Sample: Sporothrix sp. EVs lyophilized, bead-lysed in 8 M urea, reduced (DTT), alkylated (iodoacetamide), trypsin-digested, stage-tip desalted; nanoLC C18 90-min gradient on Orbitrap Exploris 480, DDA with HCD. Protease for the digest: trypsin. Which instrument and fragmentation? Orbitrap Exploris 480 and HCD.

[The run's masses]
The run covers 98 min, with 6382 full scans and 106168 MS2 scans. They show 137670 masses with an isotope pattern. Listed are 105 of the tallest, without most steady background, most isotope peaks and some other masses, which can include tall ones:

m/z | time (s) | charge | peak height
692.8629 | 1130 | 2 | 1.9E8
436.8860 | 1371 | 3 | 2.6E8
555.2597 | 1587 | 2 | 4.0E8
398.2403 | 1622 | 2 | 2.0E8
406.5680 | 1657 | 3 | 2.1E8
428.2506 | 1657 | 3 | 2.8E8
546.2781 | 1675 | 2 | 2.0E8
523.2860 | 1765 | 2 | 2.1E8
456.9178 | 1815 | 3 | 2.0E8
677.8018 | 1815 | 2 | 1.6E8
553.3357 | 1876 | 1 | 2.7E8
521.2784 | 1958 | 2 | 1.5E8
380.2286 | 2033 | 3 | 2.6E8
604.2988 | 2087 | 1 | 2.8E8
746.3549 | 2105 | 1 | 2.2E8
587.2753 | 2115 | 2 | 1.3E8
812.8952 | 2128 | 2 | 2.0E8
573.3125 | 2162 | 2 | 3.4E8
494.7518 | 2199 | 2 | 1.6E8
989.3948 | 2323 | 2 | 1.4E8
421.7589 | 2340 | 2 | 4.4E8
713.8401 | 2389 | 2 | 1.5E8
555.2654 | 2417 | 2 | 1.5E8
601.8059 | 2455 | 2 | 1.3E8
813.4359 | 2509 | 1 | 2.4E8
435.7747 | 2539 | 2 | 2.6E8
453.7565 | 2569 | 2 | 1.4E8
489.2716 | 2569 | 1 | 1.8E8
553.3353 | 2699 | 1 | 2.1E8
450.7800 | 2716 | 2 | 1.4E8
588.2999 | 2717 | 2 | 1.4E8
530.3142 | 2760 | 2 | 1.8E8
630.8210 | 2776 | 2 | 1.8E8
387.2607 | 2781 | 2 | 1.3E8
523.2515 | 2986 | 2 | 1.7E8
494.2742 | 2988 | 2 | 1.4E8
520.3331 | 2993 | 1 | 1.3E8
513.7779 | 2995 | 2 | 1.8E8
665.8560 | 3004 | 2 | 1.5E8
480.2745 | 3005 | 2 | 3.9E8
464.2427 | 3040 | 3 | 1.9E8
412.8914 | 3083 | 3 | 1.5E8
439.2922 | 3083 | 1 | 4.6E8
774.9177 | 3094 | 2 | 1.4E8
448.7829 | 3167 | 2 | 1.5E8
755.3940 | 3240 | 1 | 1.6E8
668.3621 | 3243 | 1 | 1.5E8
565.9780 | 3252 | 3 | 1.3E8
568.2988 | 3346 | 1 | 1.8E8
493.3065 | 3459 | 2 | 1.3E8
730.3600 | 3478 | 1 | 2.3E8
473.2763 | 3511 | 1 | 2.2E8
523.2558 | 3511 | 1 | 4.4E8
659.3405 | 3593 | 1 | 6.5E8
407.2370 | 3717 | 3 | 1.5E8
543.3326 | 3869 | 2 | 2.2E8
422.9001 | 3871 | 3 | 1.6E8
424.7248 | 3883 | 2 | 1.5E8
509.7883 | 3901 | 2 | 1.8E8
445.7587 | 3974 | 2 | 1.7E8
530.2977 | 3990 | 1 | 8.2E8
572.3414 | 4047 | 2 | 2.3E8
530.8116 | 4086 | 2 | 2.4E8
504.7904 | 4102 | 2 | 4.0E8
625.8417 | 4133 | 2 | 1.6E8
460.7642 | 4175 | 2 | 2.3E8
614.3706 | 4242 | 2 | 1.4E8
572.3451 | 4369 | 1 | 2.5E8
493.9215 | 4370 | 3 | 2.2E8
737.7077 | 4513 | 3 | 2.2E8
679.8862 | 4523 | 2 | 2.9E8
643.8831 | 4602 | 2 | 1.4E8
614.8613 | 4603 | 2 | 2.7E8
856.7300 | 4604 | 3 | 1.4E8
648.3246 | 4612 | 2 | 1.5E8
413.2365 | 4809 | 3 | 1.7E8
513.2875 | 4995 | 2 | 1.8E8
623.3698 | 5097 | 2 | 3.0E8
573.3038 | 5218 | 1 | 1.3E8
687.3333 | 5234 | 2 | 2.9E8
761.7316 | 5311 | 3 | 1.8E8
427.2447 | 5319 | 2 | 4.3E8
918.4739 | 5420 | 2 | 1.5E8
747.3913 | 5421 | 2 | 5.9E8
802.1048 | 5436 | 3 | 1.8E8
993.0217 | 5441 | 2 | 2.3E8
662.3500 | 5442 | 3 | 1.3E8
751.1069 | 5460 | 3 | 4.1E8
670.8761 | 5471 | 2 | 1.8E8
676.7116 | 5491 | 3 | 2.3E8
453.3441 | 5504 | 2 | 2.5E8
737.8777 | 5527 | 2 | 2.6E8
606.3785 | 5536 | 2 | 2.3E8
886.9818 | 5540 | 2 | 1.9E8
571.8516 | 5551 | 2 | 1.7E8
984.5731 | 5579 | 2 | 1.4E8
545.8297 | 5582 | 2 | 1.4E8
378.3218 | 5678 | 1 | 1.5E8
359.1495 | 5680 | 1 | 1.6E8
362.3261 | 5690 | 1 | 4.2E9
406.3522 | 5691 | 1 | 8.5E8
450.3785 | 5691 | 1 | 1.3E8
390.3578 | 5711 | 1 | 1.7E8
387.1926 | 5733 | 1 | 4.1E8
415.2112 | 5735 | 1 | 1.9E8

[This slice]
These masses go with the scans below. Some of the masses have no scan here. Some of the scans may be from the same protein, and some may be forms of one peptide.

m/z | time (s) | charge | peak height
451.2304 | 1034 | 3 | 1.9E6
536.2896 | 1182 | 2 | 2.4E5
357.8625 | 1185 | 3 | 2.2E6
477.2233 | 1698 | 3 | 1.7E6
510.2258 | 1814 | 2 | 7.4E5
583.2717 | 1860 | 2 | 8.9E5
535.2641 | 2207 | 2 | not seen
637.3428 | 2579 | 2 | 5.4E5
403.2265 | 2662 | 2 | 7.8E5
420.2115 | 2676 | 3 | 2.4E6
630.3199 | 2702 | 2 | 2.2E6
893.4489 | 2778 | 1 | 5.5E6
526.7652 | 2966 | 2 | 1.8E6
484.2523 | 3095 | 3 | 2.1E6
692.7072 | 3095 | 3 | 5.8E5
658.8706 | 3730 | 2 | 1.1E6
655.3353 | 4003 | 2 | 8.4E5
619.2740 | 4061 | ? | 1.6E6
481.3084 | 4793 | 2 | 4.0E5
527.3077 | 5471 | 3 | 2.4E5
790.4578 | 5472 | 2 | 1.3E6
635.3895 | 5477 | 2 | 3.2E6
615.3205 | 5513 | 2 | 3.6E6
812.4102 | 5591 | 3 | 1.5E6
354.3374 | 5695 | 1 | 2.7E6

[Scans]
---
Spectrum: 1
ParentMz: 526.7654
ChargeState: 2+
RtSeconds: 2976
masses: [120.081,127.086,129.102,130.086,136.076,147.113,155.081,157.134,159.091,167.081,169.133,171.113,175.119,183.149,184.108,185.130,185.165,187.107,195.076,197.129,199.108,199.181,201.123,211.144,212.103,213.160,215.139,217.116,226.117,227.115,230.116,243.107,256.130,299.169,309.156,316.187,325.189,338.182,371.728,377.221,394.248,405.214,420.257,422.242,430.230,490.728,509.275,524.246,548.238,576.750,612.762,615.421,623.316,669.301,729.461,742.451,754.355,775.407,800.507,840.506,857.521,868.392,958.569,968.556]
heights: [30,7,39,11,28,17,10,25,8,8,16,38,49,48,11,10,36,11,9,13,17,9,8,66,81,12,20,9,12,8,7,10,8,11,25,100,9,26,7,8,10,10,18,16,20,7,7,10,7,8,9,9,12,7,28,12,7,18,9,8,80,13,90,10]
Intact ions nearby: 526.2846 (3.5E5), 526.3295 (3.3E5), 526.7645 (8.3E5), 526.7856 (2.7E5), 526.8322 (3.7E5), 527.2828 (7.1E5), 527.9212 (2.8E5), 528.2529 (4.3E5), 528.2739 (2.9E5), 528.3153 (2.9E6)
Possible peptides:
1. ALNMVADYR - 90%
From: 4-aminobutyrate aminotransferase (UGA1_2, A0ABP0D4K7, Sporothrix eucalyptigena)
Assignments: immonium Y 136.076, a_2 157.134, y_1 175.119, b_2 185.130, b_3 299.169, y_2 338.182, y_4 524.246, y_5 623.316, y_6 754.355, y_7 868.392

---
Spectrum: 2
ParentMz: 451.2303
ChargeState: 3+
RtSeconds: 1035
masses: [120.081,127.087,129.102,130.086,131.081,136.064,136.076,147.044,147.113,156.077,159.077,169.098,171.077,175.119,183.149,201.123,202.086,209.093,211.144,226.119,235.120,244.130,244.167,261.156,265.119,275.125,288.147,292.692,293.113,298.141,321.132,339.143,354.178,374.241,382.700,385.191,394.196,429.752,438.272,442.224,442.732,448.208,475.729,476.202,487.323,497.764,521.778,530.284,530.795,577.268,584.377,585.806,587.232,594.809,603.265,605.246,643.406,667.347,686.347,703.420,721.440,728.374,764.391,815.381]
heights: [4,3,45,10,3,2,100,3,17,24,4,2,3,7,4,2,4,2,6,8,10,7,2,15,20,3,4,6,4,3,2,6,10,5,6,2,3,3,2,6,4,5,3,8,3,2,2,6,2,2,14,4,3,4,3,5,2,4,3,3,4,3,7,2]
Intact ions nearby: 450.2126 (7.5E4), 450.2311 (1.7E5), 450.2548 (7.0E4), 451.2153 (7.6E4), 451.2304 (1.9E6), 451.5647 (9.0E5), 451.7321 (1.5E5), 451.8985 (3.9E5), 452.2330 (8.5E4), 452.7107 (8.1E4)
Possible peptides:
1. YESNHHPLINK - 99%
From: aspartyl aminopeptidase (SEUCBS140593_008906, A0ABP0CR03, Sporothrix eucalyptigena)
Assignments: y_1-H2O 129.102, y_1-NH3 130.086, y_2^2 131.081, immonium Y 136.076, y_1 147.113, internal-PL-CO 183.149, internal-PL 211.144, internal-HP 235.120, y_2-NH3 244.130, y_4^2 244.167, y_2 261.156, a_2 265.119, internal-HH 275.125, y_5^2 292.692, b_2 293.113, internal-SNH-H2O 321.132, internal-SNH 339.143, y_3 374.241, y_7^2 429.752, internal-PLIN 438.272, internal-SNHH 476.202, y_4 487.323, y_9-NH3^2 521.778, y_9^2 530.284, y_5 584.377, y_10-H2O^2 585.806, y_10^2 594.809, y_6 721.440

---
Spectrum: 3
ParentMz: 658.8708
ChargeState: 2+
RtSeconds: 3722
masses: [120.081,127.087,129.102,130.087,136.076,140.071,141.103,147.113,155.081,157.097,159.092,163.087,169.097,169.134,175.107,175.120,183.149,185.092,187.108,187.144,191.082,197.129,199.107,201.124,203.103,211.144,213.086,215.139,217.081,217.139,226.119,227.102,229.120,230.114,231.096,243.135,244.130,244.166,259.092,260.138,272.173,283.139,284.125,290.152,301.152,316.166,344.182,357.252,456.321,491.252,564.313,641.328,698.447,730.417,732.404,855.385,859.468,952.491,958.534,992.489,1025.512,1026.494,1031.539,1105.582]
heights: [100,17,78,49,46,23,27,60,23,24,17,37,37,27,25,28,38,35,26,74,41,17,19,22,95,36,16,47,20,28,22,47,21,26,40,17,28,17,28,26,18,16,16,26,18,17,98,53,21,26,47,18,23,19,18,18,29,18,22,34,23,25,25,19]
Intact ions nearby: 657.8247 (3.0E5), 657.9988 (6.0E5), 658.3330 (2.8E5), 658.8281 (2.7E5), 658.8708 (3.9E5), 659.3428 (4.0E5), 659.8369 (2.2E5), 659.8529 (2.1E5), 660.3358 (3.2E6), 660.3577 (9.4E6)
Possible peptides:
1. TTTDTVLEVPIK - 90%
From: Molecular chaperone (DnaJ super) (SIS1, A0ABP0C8L2, Sporothrix eucalyptigena)
Assignments: y_1-H2O 129.102, y_1-NH3 130.087, y_1 147.113, a_2 175.107, b_2-H2O 185.092, b_2 203.103, y_3 357.252, y_4 456.321, y_6 698.447

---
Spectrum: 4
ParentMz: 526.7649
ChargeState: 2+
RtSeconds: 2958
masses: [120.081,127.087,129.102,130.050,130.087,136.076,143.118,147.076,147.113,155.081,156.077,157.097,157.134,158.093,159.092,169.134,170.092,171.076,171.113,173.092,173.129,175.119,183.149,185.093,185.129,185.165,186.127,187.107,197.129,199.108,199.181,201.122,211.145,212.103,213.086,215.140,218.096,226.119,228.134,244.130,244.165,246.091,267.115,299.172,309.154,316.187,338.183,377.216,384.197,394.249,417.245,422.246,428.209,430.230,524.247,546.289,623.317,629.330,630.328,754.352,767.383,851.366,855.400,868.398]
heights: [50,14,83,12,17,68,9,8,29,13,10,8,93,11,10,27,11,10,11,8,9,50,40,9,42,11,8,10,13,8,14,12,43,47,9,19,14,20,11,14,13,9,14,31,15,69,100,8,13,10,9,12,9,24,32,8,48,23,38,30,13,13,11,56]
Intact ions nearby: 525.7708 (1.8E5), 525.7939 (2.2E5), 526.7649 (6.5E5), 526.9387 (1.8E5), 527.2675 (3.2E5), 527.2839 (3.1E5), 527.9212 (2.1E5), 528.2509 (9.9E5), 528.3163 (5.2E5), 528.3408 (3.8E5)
The same precursor as scan 1 and at about the same time. The peaks in common include scan 1's b_2, b_3, y_1, y_2, y_4, y_5, y_6 and y_7.
Possible peptides:
1. ALNMVADYR - 99%
From: 4-aminobutyrate aminotransferase (UGA1_2, A0ABP0D4K7, Sporothrix eucalyptigena)
Assignments: immonium Y 136.076, a_2 157.134, y_1-NH3 158.093, y_1 175.119, b_2 185.129, b_3 299.172, y_2 338.183, y_4 524.247, y_5 623.317, y_6 754.352, y_7-NH3 851.366, y_7 868.398

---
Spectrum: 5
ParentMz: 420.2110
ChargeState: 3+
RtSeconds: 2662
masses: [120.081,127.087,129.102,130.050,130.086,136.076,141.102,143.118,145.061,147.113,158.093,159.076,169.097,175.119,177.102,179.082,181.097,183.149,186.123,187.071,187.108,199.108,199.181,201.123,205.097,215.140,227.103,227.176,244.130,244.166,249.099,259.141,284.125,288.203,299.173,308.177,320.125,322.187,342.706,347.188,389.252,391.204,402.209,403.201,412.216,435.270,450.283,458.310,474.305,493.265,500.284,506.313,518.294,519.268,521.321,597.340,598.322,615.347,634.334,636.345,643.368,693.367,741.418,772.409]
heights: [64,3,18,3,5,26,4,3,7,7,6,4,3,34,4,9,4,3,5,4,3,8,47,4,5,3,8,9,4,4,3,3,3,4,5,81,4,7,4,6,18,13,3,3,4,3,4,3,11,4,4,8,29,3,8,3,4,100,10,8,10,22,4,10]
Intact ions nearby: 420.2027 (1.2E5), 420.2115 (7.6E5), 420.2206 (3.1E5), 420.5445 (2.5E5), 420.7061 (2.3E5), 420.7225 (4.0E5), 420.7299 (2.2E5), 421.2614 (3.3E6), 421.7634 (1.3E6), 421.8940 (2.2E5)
Possible peptides:
1. SGENVEHAFLR - 99%
From: Uncharacterized protein (SEPCBS119000_004748, A0ABP0DTU9, Sporothrix epigloea)
Assignments: immonium F 120.081, b_2 145.061, y_1-NH3 158.093, y_1 175.119, y_2 288.203, y_5^2 322.187, y_3 435.270, y_8^2 493.265, y_4 506.313, y_5 643.368, y_6 772.409

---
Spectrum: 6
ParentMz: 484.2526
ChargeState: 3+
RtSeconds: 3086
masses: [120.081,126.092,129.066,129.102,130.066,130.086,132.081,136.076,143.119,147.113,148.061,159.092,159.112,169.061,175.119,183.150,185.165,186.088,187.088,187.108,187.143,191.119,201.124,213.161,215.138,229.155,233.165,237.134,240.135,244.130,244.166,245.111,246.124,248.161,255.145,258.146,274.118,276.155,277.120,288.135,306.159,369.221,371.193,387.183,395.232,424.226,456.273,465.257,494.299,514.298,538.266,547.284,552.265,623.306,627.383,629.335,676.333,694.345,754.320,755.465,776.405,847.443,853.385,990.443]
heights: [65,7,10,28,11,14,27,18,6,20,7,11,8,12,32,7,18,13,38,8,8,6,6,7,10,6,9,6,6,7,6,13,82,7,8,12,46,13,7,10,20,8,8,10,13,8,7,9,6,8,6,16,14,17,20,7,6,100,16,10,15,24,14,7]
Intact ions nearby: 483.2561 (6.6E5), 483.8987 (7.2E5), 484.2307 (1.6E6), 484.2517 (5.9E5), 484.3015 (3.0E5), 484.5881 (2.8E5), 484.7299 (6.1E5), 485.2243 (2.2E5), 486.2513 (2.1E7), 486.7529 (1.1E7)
Possible peptides:
1. GQGTFIAFDNPKR - 80%
From: 4-aminobutyrate aminotransferase (UGA1_2, A0ABP0D4K7, Sporothrix eucalyptigena), if the peptide is right
Assignments: immonium F 120.081, b_2-NH3 169.061, y_1 175.119, b_2 186.088, y_7^2 424.226, y_5 629.335, y_6 776.405, y_7 847.443

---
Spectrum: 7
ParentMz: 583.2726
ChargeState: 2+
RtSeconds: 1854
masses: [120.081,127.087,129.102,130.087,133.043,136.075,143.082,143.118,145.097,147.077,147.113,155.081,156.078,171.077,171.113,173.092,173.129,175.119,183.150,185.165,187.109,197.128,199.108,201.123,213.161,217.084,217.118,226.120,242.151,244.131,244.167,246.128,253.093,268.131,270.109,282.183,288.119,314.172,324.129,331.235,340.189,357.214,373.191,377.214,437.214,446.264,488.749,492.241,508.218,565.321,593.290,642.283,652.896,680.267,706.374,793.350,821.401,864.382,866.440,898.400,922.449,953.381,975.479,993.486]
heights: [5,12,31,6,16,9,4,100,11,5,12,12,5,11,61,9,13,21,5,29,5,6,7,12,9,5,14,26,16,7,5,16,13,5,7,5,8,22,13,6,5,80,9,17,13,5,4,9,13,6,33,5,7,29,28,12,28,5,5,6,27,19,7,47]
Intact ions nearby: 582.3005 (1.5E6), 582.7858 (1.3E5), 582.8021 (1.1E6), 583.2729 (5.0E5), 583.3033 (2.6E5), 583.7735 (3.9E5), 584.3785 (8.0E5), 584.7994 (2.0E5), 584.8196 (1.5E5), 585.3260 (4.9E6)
Possible peptides:
1. LVC[Carbamidomethyl]IGDSGC[Carbamidomethyl]GK - 90%
From: Uncharacterized protein (SEPCBS119000_004748, A0ABP0DTU9, Sporothrix epigloea)
Assignments: y_1-H2O 129.102, y_1-NH3 130.087, immonium C(cam) 133.043, y_1 147.113, a_2 185.165, y_2-NH3 187.109, b_2 213.161, b_3 373.191, y_5 508.218, y_7 680.267, y_8 793.350, y_9 953.381

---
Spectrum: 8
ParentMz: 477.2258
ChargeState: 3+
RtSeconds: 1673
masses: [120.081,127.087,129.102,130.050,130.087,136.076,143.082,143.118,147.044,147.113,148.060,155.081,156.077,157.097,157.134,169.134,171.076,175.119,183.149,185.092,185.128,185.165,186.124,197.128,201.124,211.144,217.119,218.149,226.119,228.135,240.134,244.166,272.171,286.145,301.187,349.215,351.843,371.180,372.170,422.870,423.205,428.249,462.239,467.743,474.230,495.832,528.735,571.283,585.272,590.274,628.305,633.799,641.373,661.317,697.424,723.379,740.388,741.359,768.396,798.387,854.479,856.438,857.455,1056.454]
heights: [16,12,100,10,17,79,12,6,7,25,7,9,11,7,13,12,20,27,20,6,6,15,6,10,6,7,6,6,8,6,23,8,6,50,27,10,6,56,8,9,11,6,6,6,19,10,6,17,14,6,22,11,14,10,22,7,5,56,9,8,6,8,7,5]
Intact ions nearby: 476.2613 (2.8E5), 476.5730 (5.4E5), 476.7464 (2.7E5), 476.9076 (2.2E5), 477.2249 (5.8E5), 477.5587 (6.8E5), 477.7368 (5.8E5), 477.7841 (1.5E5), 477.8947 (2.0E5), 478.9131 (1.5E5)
Possible peptides:
1. YPLEEHAEENAK - 99%
From: 4-aminobutyrate aminotransferase (UGA1_2, A0ABP0D4K7, Sporothrix eucalyptigena) (or a close relative)
Assignments: y_1-H2O 129.102, y_1-NH3 130.087, immonium Y 136.076, y_1 147.113, y_2-NH3 201.124, y_2 218.149, y_11^3 422.870, y_11^3 M+1 423.205, y_9^2 528.735, y_10^2 585.272, y_5 590.274, y_11^2 633.799, y_6 661.317, y_7 798.387, y_9 1056.454

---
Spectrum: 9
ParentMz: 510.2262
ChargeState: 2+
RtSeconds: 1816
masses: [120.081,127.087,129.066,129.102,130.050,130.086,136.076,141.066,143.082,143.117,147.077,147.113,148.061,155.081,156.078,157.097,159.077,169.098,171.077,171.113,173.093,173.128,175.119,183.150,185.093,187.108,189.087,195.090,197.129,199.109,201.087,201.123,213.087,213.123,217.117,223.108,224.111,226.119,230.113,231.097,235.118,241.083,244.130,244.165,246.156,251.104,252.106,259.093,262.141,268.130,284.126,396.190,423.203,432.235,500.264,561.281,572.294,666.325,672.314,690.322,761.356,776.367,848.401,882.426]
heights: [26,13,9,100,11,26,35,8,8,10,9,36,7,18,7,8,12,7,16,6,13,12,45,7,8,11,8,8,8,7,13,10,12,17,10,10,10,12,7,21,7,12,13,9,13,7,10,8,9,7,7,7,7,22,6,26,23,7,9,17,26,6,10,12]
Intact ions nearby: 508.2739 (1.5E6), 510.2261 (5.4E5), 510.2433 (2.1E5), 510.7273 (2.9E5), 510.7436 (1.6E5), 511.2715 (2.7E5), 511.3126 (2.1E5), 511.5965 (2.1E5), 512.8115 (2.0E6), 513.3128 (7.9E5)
Possible peptides:
1. EEAEEWAR - 99%
From: Uncharacterized protein (SEPCBS119000_004748, A0ABP0DTU9, Sporothrix epigloea)
Assignments: y_1 175.119, a_2 231.097, b_2-H2O 241.083, y_2 246.156, b_2 259.093, y_3 432.235, y_4 561.281, y_5-H2O 672.314, y_5 690.322, y_6 761.356

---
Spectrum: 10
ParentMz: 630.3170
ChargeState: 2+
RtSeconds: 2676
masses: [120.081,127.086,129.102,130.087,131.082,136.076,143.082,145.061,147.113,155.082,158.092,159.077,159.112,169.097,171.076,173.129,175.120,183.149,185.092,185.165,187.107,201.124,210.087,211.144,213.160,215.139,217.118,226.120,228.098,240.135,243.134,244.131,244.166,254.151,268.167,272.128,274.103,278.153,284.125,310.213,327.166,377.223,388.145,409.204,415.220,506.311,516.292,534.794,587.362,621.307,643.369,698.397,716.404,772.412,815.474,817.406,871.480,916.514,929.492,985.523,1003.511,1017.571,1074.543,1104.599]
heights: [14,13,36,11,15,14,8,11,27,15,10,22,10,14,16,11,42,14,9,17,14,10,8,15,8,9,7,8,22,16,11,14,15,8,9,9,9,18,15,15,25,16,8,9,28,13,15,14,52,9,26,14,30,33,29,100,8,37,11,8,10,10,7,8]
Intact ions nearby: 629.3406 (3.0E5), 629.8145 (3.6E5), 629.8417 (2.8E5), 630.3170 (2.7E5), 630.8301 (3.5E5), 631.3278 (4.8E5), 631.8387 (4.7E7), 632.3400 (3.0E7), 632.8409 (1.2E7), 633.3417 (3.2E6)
Possible peptides:
1. SGENVEHAFLR selected as M+1 - 99%
From: Uncharacterized protein (SEPCBS119000_004748, A0ABP0DTU9, Sporothrix epigloea)
Assignments: immonium F 120.081, b_2 145.061, y_1-NH3 158.092, y_1 175.120, b_3 274.103, b_4 388.145, y_4 506.311, y_5 643.369, y_6 772.412, y_7 871.480, y_8 985.523

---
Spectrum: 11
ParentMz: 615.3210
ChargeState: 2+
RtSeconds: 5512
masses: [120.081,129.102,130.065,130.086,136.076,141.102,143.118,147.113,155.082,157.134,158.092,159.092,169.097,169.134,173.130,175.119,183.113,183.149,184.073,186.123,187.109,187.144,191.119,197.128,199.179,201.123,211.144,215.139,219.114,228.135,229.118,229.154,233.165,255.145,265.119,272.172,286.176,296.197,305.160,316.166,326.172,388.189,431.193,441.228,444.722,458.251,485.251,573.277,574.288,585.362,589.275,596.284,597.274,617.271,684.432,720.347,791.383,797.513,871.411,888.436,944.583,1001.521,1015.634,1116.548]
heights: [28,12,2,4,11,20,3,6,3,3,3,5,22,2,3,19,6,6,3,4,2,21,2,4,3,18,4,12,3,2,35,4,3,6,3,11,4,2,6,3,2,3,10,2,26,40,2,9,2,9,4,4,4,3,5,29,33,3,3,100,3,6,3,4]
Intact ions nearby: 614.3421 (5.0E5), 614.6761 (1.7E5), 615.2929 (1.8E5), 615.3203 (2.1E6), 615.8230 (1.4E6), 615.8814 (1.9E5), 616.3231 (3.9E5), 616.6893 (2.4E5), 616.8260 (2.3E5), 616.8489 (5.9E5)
Possible peptides:
1. LDIPAFDWPR - 99%
From: 4-aminobutyrate aminotransferase (UGA1_2, A0ABP0D4K7, Sporothrix eucalyptigena)
Assignments: immonium F 120.081, internal-PA-CO 141.102, y_1-NH3 158.092, immonium W 159.092, internal-PA 169.097, y_1 175.119, internal-IP-CO 183.149, internal-AF-CO 191.119, a_2 201.123, internal-IP 211.144, internal-AF 219.114, b_2 229.118, y_2-NH3 255.145, y_2 272.172, internal-PAF 316.166, internal-DIP 326.172, internal-PAFD 431.193, y_3-NH3 441.228, y_7^2 444.722, y_3 458.251, y_4 573.277, internal-PAFDW 617.271, y_5 720.347, y_6 791.383, y_7-NH3 871.411, y_7 888.436, y_8 1001.521, y_9 1116.548
Further peaks fit a co-eluting peptide: TLAFIVPVLEK, charge 2, m/z 615.38; its peaks: y_1 147.113, b_2 215.139, b_3 286.176, y_5 585.362, y_6 684.432, y_7 797.513, y_8 944.583

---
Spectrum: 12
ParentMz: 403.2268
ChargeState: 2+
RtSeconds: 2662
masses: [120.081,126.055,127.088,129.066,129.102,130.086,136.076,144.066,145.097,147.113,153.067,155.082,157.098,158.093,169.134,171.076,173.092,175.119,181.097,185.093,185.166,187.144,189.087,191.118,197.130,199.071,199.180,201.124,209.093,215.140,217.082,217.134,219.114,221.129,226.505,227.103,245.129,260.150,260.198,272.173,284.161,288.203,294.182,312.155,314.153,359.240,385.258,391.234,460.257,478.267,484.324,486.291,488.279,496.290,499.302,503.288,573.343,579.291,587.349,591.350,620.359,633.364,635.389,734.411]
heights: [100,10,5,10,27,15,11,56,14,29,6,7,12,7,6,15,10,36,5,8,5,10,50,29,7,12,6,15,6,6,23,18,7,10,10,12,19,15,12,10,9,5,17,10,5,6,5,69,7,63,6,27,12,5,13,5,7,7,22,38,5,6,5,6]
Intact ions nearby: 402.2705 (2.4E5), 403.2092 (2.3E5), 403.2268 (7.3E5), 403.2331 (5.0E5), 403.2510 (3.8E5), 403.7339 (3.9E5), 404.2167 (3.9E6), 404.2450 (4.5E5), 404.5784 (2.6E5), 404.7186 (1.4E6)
Possible peptides:
1. ATFPEIK - 55%
2. ATFPELK - 25%
These differ only by I and L, which have the same mass.
From: 4-aminobutyrate aminotransferase (UGA1_2, A0ABP0D4K7, Sporothrix eucalyptigena), if the peptide is right
Assignments (top candidate): immonium F 120.081, y_1-H2O 129.102, y_1-NH3 130.086, a_2 145.097, y_1 147.113, b_2-H2O 155.082, b_2 173.092, y_2 260.198, y_4 486.291, y_5 633.364, y_6 734.411

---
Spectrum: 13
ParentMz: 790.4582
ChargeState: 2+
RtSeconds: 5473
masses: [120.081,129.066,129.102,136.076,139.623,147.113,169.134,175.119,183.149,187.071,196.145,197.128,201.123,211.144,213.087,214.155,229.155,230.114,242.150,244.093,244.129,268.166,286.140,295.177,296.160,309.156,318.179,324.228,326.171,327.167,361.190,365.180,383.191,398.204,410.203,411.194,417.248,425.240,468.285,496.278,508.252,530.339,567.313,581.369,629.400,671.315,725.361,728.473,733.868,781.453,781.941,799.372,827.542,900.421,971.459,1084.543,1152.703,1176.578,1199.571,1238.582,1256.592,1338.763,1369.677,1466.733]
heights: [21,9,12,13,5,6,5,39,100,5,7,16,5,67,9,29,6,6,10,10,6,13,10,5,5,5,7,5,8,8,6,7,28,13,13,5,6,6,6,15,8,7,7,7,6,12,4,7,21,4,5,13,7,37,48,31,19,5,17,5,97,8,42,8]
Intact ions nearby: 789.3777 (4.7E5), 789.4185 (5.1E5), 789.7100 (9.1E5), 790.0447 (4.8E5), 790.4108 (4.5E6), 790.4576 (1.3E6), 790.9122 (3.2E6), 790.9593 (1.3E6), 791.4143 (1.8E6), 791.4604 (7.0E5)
Possible peptides:
1. QIADPDIVVVLVGNK - 99%
From: Uncharacterized protein (SEPCBS119000_004748, A0ABP0DTU9, Sporothrix epigloea)
Assignments: y_1-H2O 129.102, y_1 147.113, a_2 214.155, b_2 242.150, y_2-NH3 244.129, b_3-H2O 295.177, b_3-NH3 296.160, y_3 318.179, b_4-H2O 410.203, b_4-NH3 411.194, y_4 417.248, y_5 530.339, y_6 629.400, y_7 728.473, precursor-H2O^2 781.453, precursor-NH3^2 781.941, y_8 827.542, y_11 1152.703, y_13 1338.763

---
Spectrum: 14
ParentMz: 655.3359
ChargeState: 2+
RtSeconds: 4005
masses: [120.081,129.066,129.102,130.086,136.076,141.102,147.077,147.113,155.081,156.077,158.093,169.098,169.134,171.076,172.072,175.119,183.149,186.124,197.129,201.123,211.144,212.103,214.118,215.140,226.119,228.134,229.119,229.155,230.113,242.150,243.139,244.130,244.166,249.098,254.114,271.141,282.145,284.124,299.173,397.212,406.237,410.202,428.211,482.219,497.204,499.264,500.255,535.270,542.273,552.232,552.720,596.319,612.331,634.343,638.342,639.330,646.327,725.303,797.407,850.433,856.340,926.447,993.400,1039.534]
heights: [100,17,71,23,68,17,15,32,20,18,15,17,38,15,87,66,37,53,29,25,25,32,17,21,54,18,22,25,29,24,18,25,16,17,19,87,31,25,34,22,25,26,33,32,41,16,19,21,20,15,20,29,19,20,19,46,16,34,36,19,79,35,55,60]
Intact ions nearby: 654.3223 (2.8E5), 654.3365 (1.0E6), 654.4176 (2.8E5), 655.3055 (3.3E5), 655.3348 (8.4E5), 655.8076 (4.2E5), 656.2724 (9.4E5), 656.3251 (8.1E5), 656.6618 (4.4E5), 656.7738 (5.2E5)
Possible peptides:
1. NGVLEYVETSAK - 99%
From: Uncharacterized protein (SEPCBS119000_004748, A0ABP0DTU9, Sporothrix epigloea)
Assignments: y_1-H2O 129.102, y_1-NH3 130.086, immonium Y 136.076, y_1 147.113, b_2 172.072, y_2-NH3 201.123, b_3-NH3 254.114, b_3 271.141, y_4 406.237, y_5 535.270, y_6 634.343, precursor-H2O^2 646.327, y_7 797.407, y_8 926.447, y_9 1039.534

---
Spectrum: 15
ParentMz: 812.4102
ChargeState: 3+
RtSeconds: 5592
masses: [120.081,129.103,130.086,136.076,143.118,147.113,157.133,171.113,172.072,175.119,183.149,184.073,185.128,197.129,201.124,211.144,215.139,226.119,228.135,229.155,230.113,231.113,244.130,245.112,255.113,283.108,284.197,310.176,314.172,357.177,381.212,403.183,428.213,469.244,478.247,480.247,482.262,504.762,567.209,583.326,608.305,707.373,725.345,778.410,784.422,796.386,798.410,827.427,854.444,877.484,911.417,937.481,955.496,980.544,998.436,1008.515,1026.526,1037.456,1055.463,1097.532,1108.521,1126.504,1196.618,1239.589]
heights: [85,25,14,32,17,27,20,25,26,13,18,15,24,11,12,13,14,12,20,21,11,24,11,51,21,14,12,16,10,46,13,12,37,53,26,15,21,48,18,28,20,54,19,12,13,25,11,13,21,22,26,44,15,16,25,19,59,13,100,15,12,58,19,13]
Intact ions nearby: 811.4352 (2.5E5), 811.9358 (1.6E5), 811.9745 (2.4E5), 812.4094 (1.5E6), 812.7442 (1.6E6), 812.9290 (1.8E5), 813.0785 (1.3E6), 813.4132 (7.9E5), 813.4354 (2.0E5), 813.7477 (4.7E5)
Possible peptides:
1. VAPPGLDQVFTALAGSDANETAYK - 99%
From: 4-aminobutyrate aminotransferase (UGA1_2, A0ABP0D4K7, Sporothrix eucalyptigena)
Assignments: immonium F 120.081, y_1-H2O 129.103, y_1-NH3 130.086, immonium Y 136.076, a_2 143.118, y_1 147.113, b_2 171.113, y_2 310.176, internal-LDQ 357.177, y_3 381.212, internal-PPGLD 480.247, y_4 482.262, internal-PPGLDQ 608.305, y_6 725.345, b_8 778.410, y_7 796.386, b_9 877.484, y_8 911.417, y_9 998.436, y_10-H2O 1037.456, y_10 1055.463, y_11 1126.504, b_12 1196.618, y_12 1239.589

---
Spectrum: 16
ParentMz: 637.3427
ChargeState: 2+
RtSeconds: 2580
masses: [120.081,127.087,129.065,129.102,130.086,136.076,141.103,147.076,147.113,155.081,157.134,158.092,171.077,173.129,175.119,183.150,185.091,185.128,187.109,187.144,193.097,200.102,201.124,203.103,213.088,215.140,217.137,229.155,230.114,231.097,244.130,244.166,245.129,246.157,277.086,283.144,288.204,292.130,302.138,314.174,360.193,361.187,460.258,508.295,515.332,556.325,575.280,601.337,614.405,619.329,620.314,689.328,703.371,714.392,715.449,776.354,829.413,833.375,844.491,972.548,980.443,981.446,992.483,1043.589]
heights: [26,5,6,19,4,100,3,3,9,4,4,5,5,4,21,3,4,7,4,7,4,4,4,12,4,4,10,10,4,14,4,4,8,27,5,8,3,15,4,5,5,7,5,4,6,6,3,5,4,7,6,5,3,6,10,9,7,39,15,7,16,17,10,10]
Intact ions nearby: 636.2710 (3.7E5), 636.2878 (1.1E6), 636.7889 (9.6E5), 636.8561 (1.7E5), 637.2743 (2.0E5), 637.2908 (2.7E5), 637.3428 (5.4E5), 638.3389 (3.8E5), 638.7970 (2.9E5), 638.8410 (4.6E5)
Possible peptides:
1. TEAQETVVQLR - 99%
From: Spermatogenesis-associated protein 20-like TRX domain-containing protein (SEPCBS57363_006063, A0ABP0E112, Sporothrix epigloea)
Assignments: y_1-NH3 158.092, y_1 175.119, a_2 203.103, b_2-H2O 213.088, b_2 231.097, y_2 288.204, b_3 302.138, y_4 515.332, y_5 614.405, y_6 715.449, y_7 844.491, y_8 972.548, y_9 1043.589
Further peaks fit a co-eluting peptide: AGYFGSNDVDAR, charge 2, m/z 636.29; its peaks: b_2 129.065, y_2 246.157, b_3 292.130, y_3 361.187, y_5 575.280, y_6 689.328, y_7 776.354, y_8 833.375, y_9 980.443

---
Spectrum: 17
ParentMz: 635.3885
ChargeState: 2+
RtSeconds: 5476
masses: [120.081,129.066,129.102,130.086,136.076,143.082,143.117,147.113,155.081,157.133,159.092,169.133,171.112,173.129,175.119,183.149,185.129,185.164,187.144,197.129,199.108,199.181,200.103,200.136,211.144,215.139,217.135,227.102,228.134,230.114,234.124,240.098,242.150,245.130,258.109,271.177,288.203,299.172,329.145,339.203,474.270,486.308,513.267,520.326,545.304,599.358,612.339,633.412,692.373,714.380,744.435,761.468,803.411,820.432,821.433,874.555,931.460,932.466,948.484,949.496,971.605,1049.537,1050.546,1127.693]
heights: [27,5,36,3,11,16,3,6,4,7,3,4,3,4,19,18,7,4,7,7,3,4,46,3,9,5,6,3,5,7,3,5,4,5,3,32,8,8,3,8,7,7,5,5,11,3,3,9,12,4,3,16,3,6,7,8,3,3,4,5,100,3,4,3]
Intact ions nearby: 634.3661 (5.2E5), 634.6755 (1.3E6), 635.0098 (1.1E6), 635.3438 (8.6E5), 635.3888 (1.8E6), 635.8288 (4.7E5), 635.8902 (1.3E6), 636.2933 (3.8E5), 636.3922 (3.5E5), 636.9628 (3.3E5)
Possible peptides:
1. AAGVPLQLFVVR - 99%
From: aspartyl aminopeptidase (SEUCBS140593_008906, A0ABP0CR03, Sporothrix eucalyptigena)
Assignments: immonium F 120.081, internal-AG 129.066, b_2 143.082, internal-VP-CO 169.133, y_1 175.119, internal-PL-CO 183.149, internal-VP 197.129, b_3 200.103, internal-PL 211.144, internal-AGV 228.134, internal-LQ 242.150, a_4 271.177, b_4 299.172, internal-PLQ 339.203, y_8^2 486.308, y_4 520.326, internal-PLQLF 599.358, y_5 633.412, y_6-NH3 744.435, y_6 761.468, y_7 874.555, y_8 971.605, y_10 1127.693

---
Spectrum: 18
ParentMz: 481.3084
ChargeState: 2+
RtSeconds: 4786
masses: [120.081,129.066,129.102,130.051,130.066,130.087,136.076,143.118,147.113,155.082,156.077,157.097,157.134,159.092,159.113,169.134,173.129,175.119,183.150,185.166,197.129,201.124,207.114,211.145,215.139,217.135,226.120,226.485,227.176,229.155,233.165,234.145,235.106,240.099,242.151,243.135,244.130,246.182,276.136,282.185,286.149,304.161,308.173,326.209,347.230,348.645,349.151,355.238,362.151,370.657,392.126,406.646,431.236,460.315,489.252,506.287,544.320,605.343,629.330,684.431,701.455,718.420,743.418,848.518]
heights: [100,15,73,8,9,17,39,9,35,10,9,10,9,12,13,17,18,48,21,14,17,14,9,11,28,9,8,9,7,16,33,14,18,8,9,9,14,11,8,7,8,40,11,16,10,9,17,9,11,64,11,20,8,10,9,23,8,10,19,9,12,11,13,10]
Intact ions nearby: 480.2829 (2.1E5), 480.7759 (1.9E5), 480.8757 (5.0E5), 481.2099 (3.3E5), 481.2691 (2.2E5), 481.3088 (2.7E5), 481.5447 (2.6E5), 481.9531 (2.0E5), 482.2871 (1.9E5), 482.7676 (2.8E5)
Possible peptides:
1. LFQILLSK - 99%
From: Armadillo repeat-containing protein 8 (SEUCBS140593_001197, A0ABP0AWJ7, Sporothrix eucalyptigena)
Assignments: immonium F 120.081, y_1-H2O 129.102, y_1-NH3 130.087, y_1 147.113, a_2 233.165, y_2 234.145, y_3 347.230, y_4 460.315, y_6-NH3 684.431, y_6 701.455, y_7 848.518

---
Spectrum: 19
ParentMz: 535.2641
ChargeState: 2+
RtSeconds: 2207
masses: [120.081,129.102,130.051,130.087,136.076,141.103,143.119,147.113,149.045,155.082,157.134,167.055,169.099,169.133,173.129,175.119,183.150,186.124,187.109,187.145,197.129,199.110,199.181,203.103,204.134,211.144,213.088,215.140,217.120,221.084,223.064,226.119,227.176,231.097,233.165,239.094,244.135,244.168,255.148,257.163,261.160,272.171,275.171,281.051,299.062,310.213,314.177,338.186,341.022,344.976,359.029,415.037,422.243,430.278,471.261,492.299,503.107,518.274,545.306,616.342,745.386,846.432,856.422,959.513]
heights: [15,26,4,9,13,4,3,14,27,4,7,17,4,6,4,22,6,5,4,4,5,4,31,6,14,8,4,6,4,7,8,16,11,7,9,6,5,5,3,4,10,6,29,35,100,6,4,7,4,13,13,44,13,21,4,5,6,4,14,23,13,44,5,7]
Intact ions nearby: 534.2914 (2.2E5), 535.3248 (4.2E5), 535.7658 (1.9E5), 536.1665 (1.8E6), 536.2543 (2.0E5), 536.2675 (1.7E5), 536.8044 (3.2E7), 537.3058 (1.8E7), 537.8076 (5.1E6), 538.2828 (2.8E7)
Possible peptides: no reliable match

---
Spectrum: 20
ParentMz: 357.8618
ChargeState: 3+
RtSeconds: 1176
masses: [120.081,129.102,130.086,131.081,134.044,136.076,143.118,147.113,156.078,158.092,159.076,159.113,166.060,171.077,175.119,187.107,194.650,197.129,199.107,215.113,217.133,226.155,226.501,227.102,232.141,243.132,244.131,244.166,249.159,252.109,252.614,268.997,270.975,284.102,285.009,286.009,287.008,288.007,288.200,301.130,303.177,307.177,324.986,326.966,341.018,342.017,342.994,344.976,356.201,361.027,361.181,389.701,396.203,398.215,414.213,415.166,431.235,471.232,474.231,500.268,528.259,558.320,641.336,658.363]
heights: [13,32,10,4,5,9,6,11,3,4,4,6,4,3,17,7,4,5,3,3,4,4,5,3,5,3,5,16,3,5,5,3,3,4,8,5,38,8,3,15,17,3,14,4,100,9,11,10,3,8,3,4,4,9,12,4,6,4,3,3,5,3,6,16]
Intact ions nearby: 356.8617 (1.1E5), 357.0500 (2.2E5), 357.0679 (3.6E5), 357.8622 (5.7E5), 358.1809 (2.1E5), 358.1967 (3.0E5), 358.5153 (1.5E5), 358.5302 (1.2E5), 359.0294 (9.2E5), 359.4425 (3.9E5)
Possible peptides:
1. IYHNIQAGR - 99%
From: Uncharacterized protein (SEPCBS119000_004748, A0ABP0DTU9, Sporothrix epigloea)
Assignments: immonium Y 136.076, y_1-NH3 158.092, y_1 175.119, y_2-NH3 215.113, y_2 232.141, a_2 249.159, y_3 303.177, y_7-NH3^2 389.701, b_3-H2O 396.203, y_7^2 398.215, b_3 414.213, y_4 431.235, y_8-NH3^2 471.232, b_4 528.259, b_5 641.336, y_6 658.363

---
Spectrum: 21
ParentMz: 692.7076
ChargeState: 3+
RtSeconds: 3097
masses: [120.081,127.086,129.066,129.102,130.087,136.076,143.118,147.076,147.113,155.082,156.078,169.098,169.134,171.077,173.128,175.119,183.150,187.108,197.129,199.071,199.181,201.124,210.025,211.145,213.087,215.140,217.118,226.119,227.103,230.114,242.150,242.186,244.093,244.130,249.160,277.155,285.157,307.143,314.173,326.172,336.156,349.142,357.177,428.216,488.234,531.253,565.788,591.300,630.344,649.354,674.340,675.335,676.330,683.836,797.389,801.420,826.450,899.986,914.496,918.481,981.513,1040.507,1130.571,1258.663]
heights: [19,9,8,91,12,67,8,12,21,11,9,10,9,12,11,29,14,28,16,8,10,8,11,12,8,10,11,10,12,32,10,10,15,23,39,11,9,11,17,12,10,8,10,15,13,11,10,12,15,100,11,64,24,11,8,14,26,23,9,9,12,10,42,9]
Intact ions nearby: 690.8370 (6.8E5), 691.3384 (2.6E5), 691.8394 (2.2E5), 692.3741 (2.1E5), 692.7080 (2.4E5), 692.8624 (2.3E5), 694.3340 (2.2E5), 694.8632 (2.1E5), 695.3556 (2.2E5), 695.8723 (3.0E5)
Possible peptides:
1. LYDQLAIKPDASQDEIKK selected as M+1 - 90%
From: Molecular chaperone (DnaJ super) (SIS1, A0ABP0C8L2, Sporothrix eucalyptigena)
Assignments: y_1-H2O 129.102, y_1-NH3 130.087, immonium Y 136.076, y_1 147.113, a_2 249.160, b_2 277.155, internal-DQL 357.177, internal-DQLA 428.216, y_10^2 565.788, y_16^2 899.986, y_17^2 981.513, y_10 1130.571, y_11 1258.663

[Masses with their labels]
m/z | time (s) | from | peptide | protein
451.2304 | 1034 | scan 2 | YESNHHPLINK | aspartyl aminopeptidase (A0ABP0CR03)
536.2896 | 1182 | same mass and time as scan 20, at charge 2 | IYHNIQAGR | Uncharacterized protein (A0ABP0DTU9)
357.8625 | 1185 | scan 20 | IYHNIQAGR | Uncharacterized protein (A0ABP0DTU9)
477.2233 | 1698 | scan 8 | YPLEEHAEENAK | 4-aminobutyrate aminotransferase (A0ABP0D4K7) (or a close relative)
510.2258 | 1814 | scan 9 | EEAEEWAR | Uncharacterized protein (A0ABP0DTU9)
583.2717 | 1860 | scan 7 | LVC[Carbamidomethyl]IGDSGC[Carbamidomethyl]GK | Uncharacterized protein (A0ABP0DTU9)
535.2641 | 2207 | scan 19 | unknown | -
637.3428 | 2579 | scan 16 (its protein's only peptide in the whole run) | TEAQETVVQLR | Spermatogenesis-associated protein 20-like TRX domain-containing protein (A0ABP0E112) (rests on one peptide)
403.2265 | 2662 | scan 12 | ATFPEIK (uncertain) | 4-aminobutyrate aminotransferase (A0ABP0D4K7), if the peptide is right
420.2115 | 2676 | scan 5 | SGENVEHAFLR | Uncharacterized protein (A0ABP0DTU9)
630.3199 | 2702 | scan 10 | SGENVEHAFLR selected as M+1 | Uncharacterized protein (A0ABP0DTU9)
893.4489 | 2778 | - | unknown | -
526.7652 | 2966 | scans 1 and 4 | ALNMVADYR | 4-aminobutyrate aminotransferase (A0ABP0D4K7)
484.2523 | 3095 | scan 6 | GQGTFIAFDNPKR (uncertain) | 4-aminobutyrate aminotransferase (A0ABP0D4K7), if the peptide is right
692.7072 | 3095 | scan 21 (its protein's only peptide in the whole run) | LYDQLAIKPDASQDEIKK selected as M+1 | SIS1 (rests on one peptide)
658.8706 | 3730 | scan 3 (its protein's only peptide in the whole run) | TTTDTVLEVPIK | SIS1 (rests on one peptide)
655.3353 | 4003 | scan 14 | NGVLEYVETSAK | Uncharacterized protein (A0ABP0DTU9)
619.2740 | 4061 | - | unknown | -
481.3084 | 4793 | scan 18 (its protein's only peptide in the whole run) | LFQILLSK | Armadillo repeat-containing protein 8 (A0ABP0AWJ7) (rests on one peptide)
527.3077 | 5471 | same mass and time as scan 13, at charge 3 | QIADPDIVVVLVGNK | Uncharacterized protein (A0ABP0DTU9)
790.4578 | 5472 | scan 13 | QIADPDIVVVLVGNK | Uncharacterized protein (A0ABP0DTU9)
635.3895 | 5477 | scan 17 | AAGVPLQLFVVR | aspartyl aminopeptidase (A0ABP0CR03)
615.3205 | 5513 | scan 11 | LDIPAFDWPR | 4-aminobutyrate aminotransferase (A0ABP0D4K7)
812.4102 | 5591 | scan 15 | VAPPGLDQVFTALAGSDANETAYK | 4-aminobutyrate aminotransferase (A0ABP0D4K7)
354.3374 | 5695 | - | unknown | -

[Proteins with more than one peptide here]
- Scans 1, 4, 8, 11 and 15: 4 peptides of 4-aminobutyrate aminotransferase (UGA1_2, A0ABP0D4K7, Sporothrix eucalyptigena). These scans cover residues 113-121, 193-216, 281-290 and 298-309 of its 541 residues. 1 of the peptides could also come from a close relative. Scans 6 and 12 may belong here too.
- Scans 2 and 17: 2 peptides of aspartyl aminopeptidase (SEUCBS140593_008906, A0ABP0CR03, Sporothrix eucalyptigena). These scans cover residues 377-387 and 415-426 of its 493 residues.
- Scans 3 and 21: 2 peptides of Molecular chaperone (DnaJ super) (SIS1, A0ABP0C8L2, Sporothrix eucalyptigena). These scans cover residues 7-24 and 244-255 of its 383 residues.
- Scans 5, 7, 9, 10, 13, 14 and 20: 6 peptides of Uncharacterized protein (SEPCBS119000_004748, A0ABP0DTU9, Sporothrix epigloea). These scans cover residues 15-25, 180-194, 219-226, 228-250 and 255-263 of its 305 residues.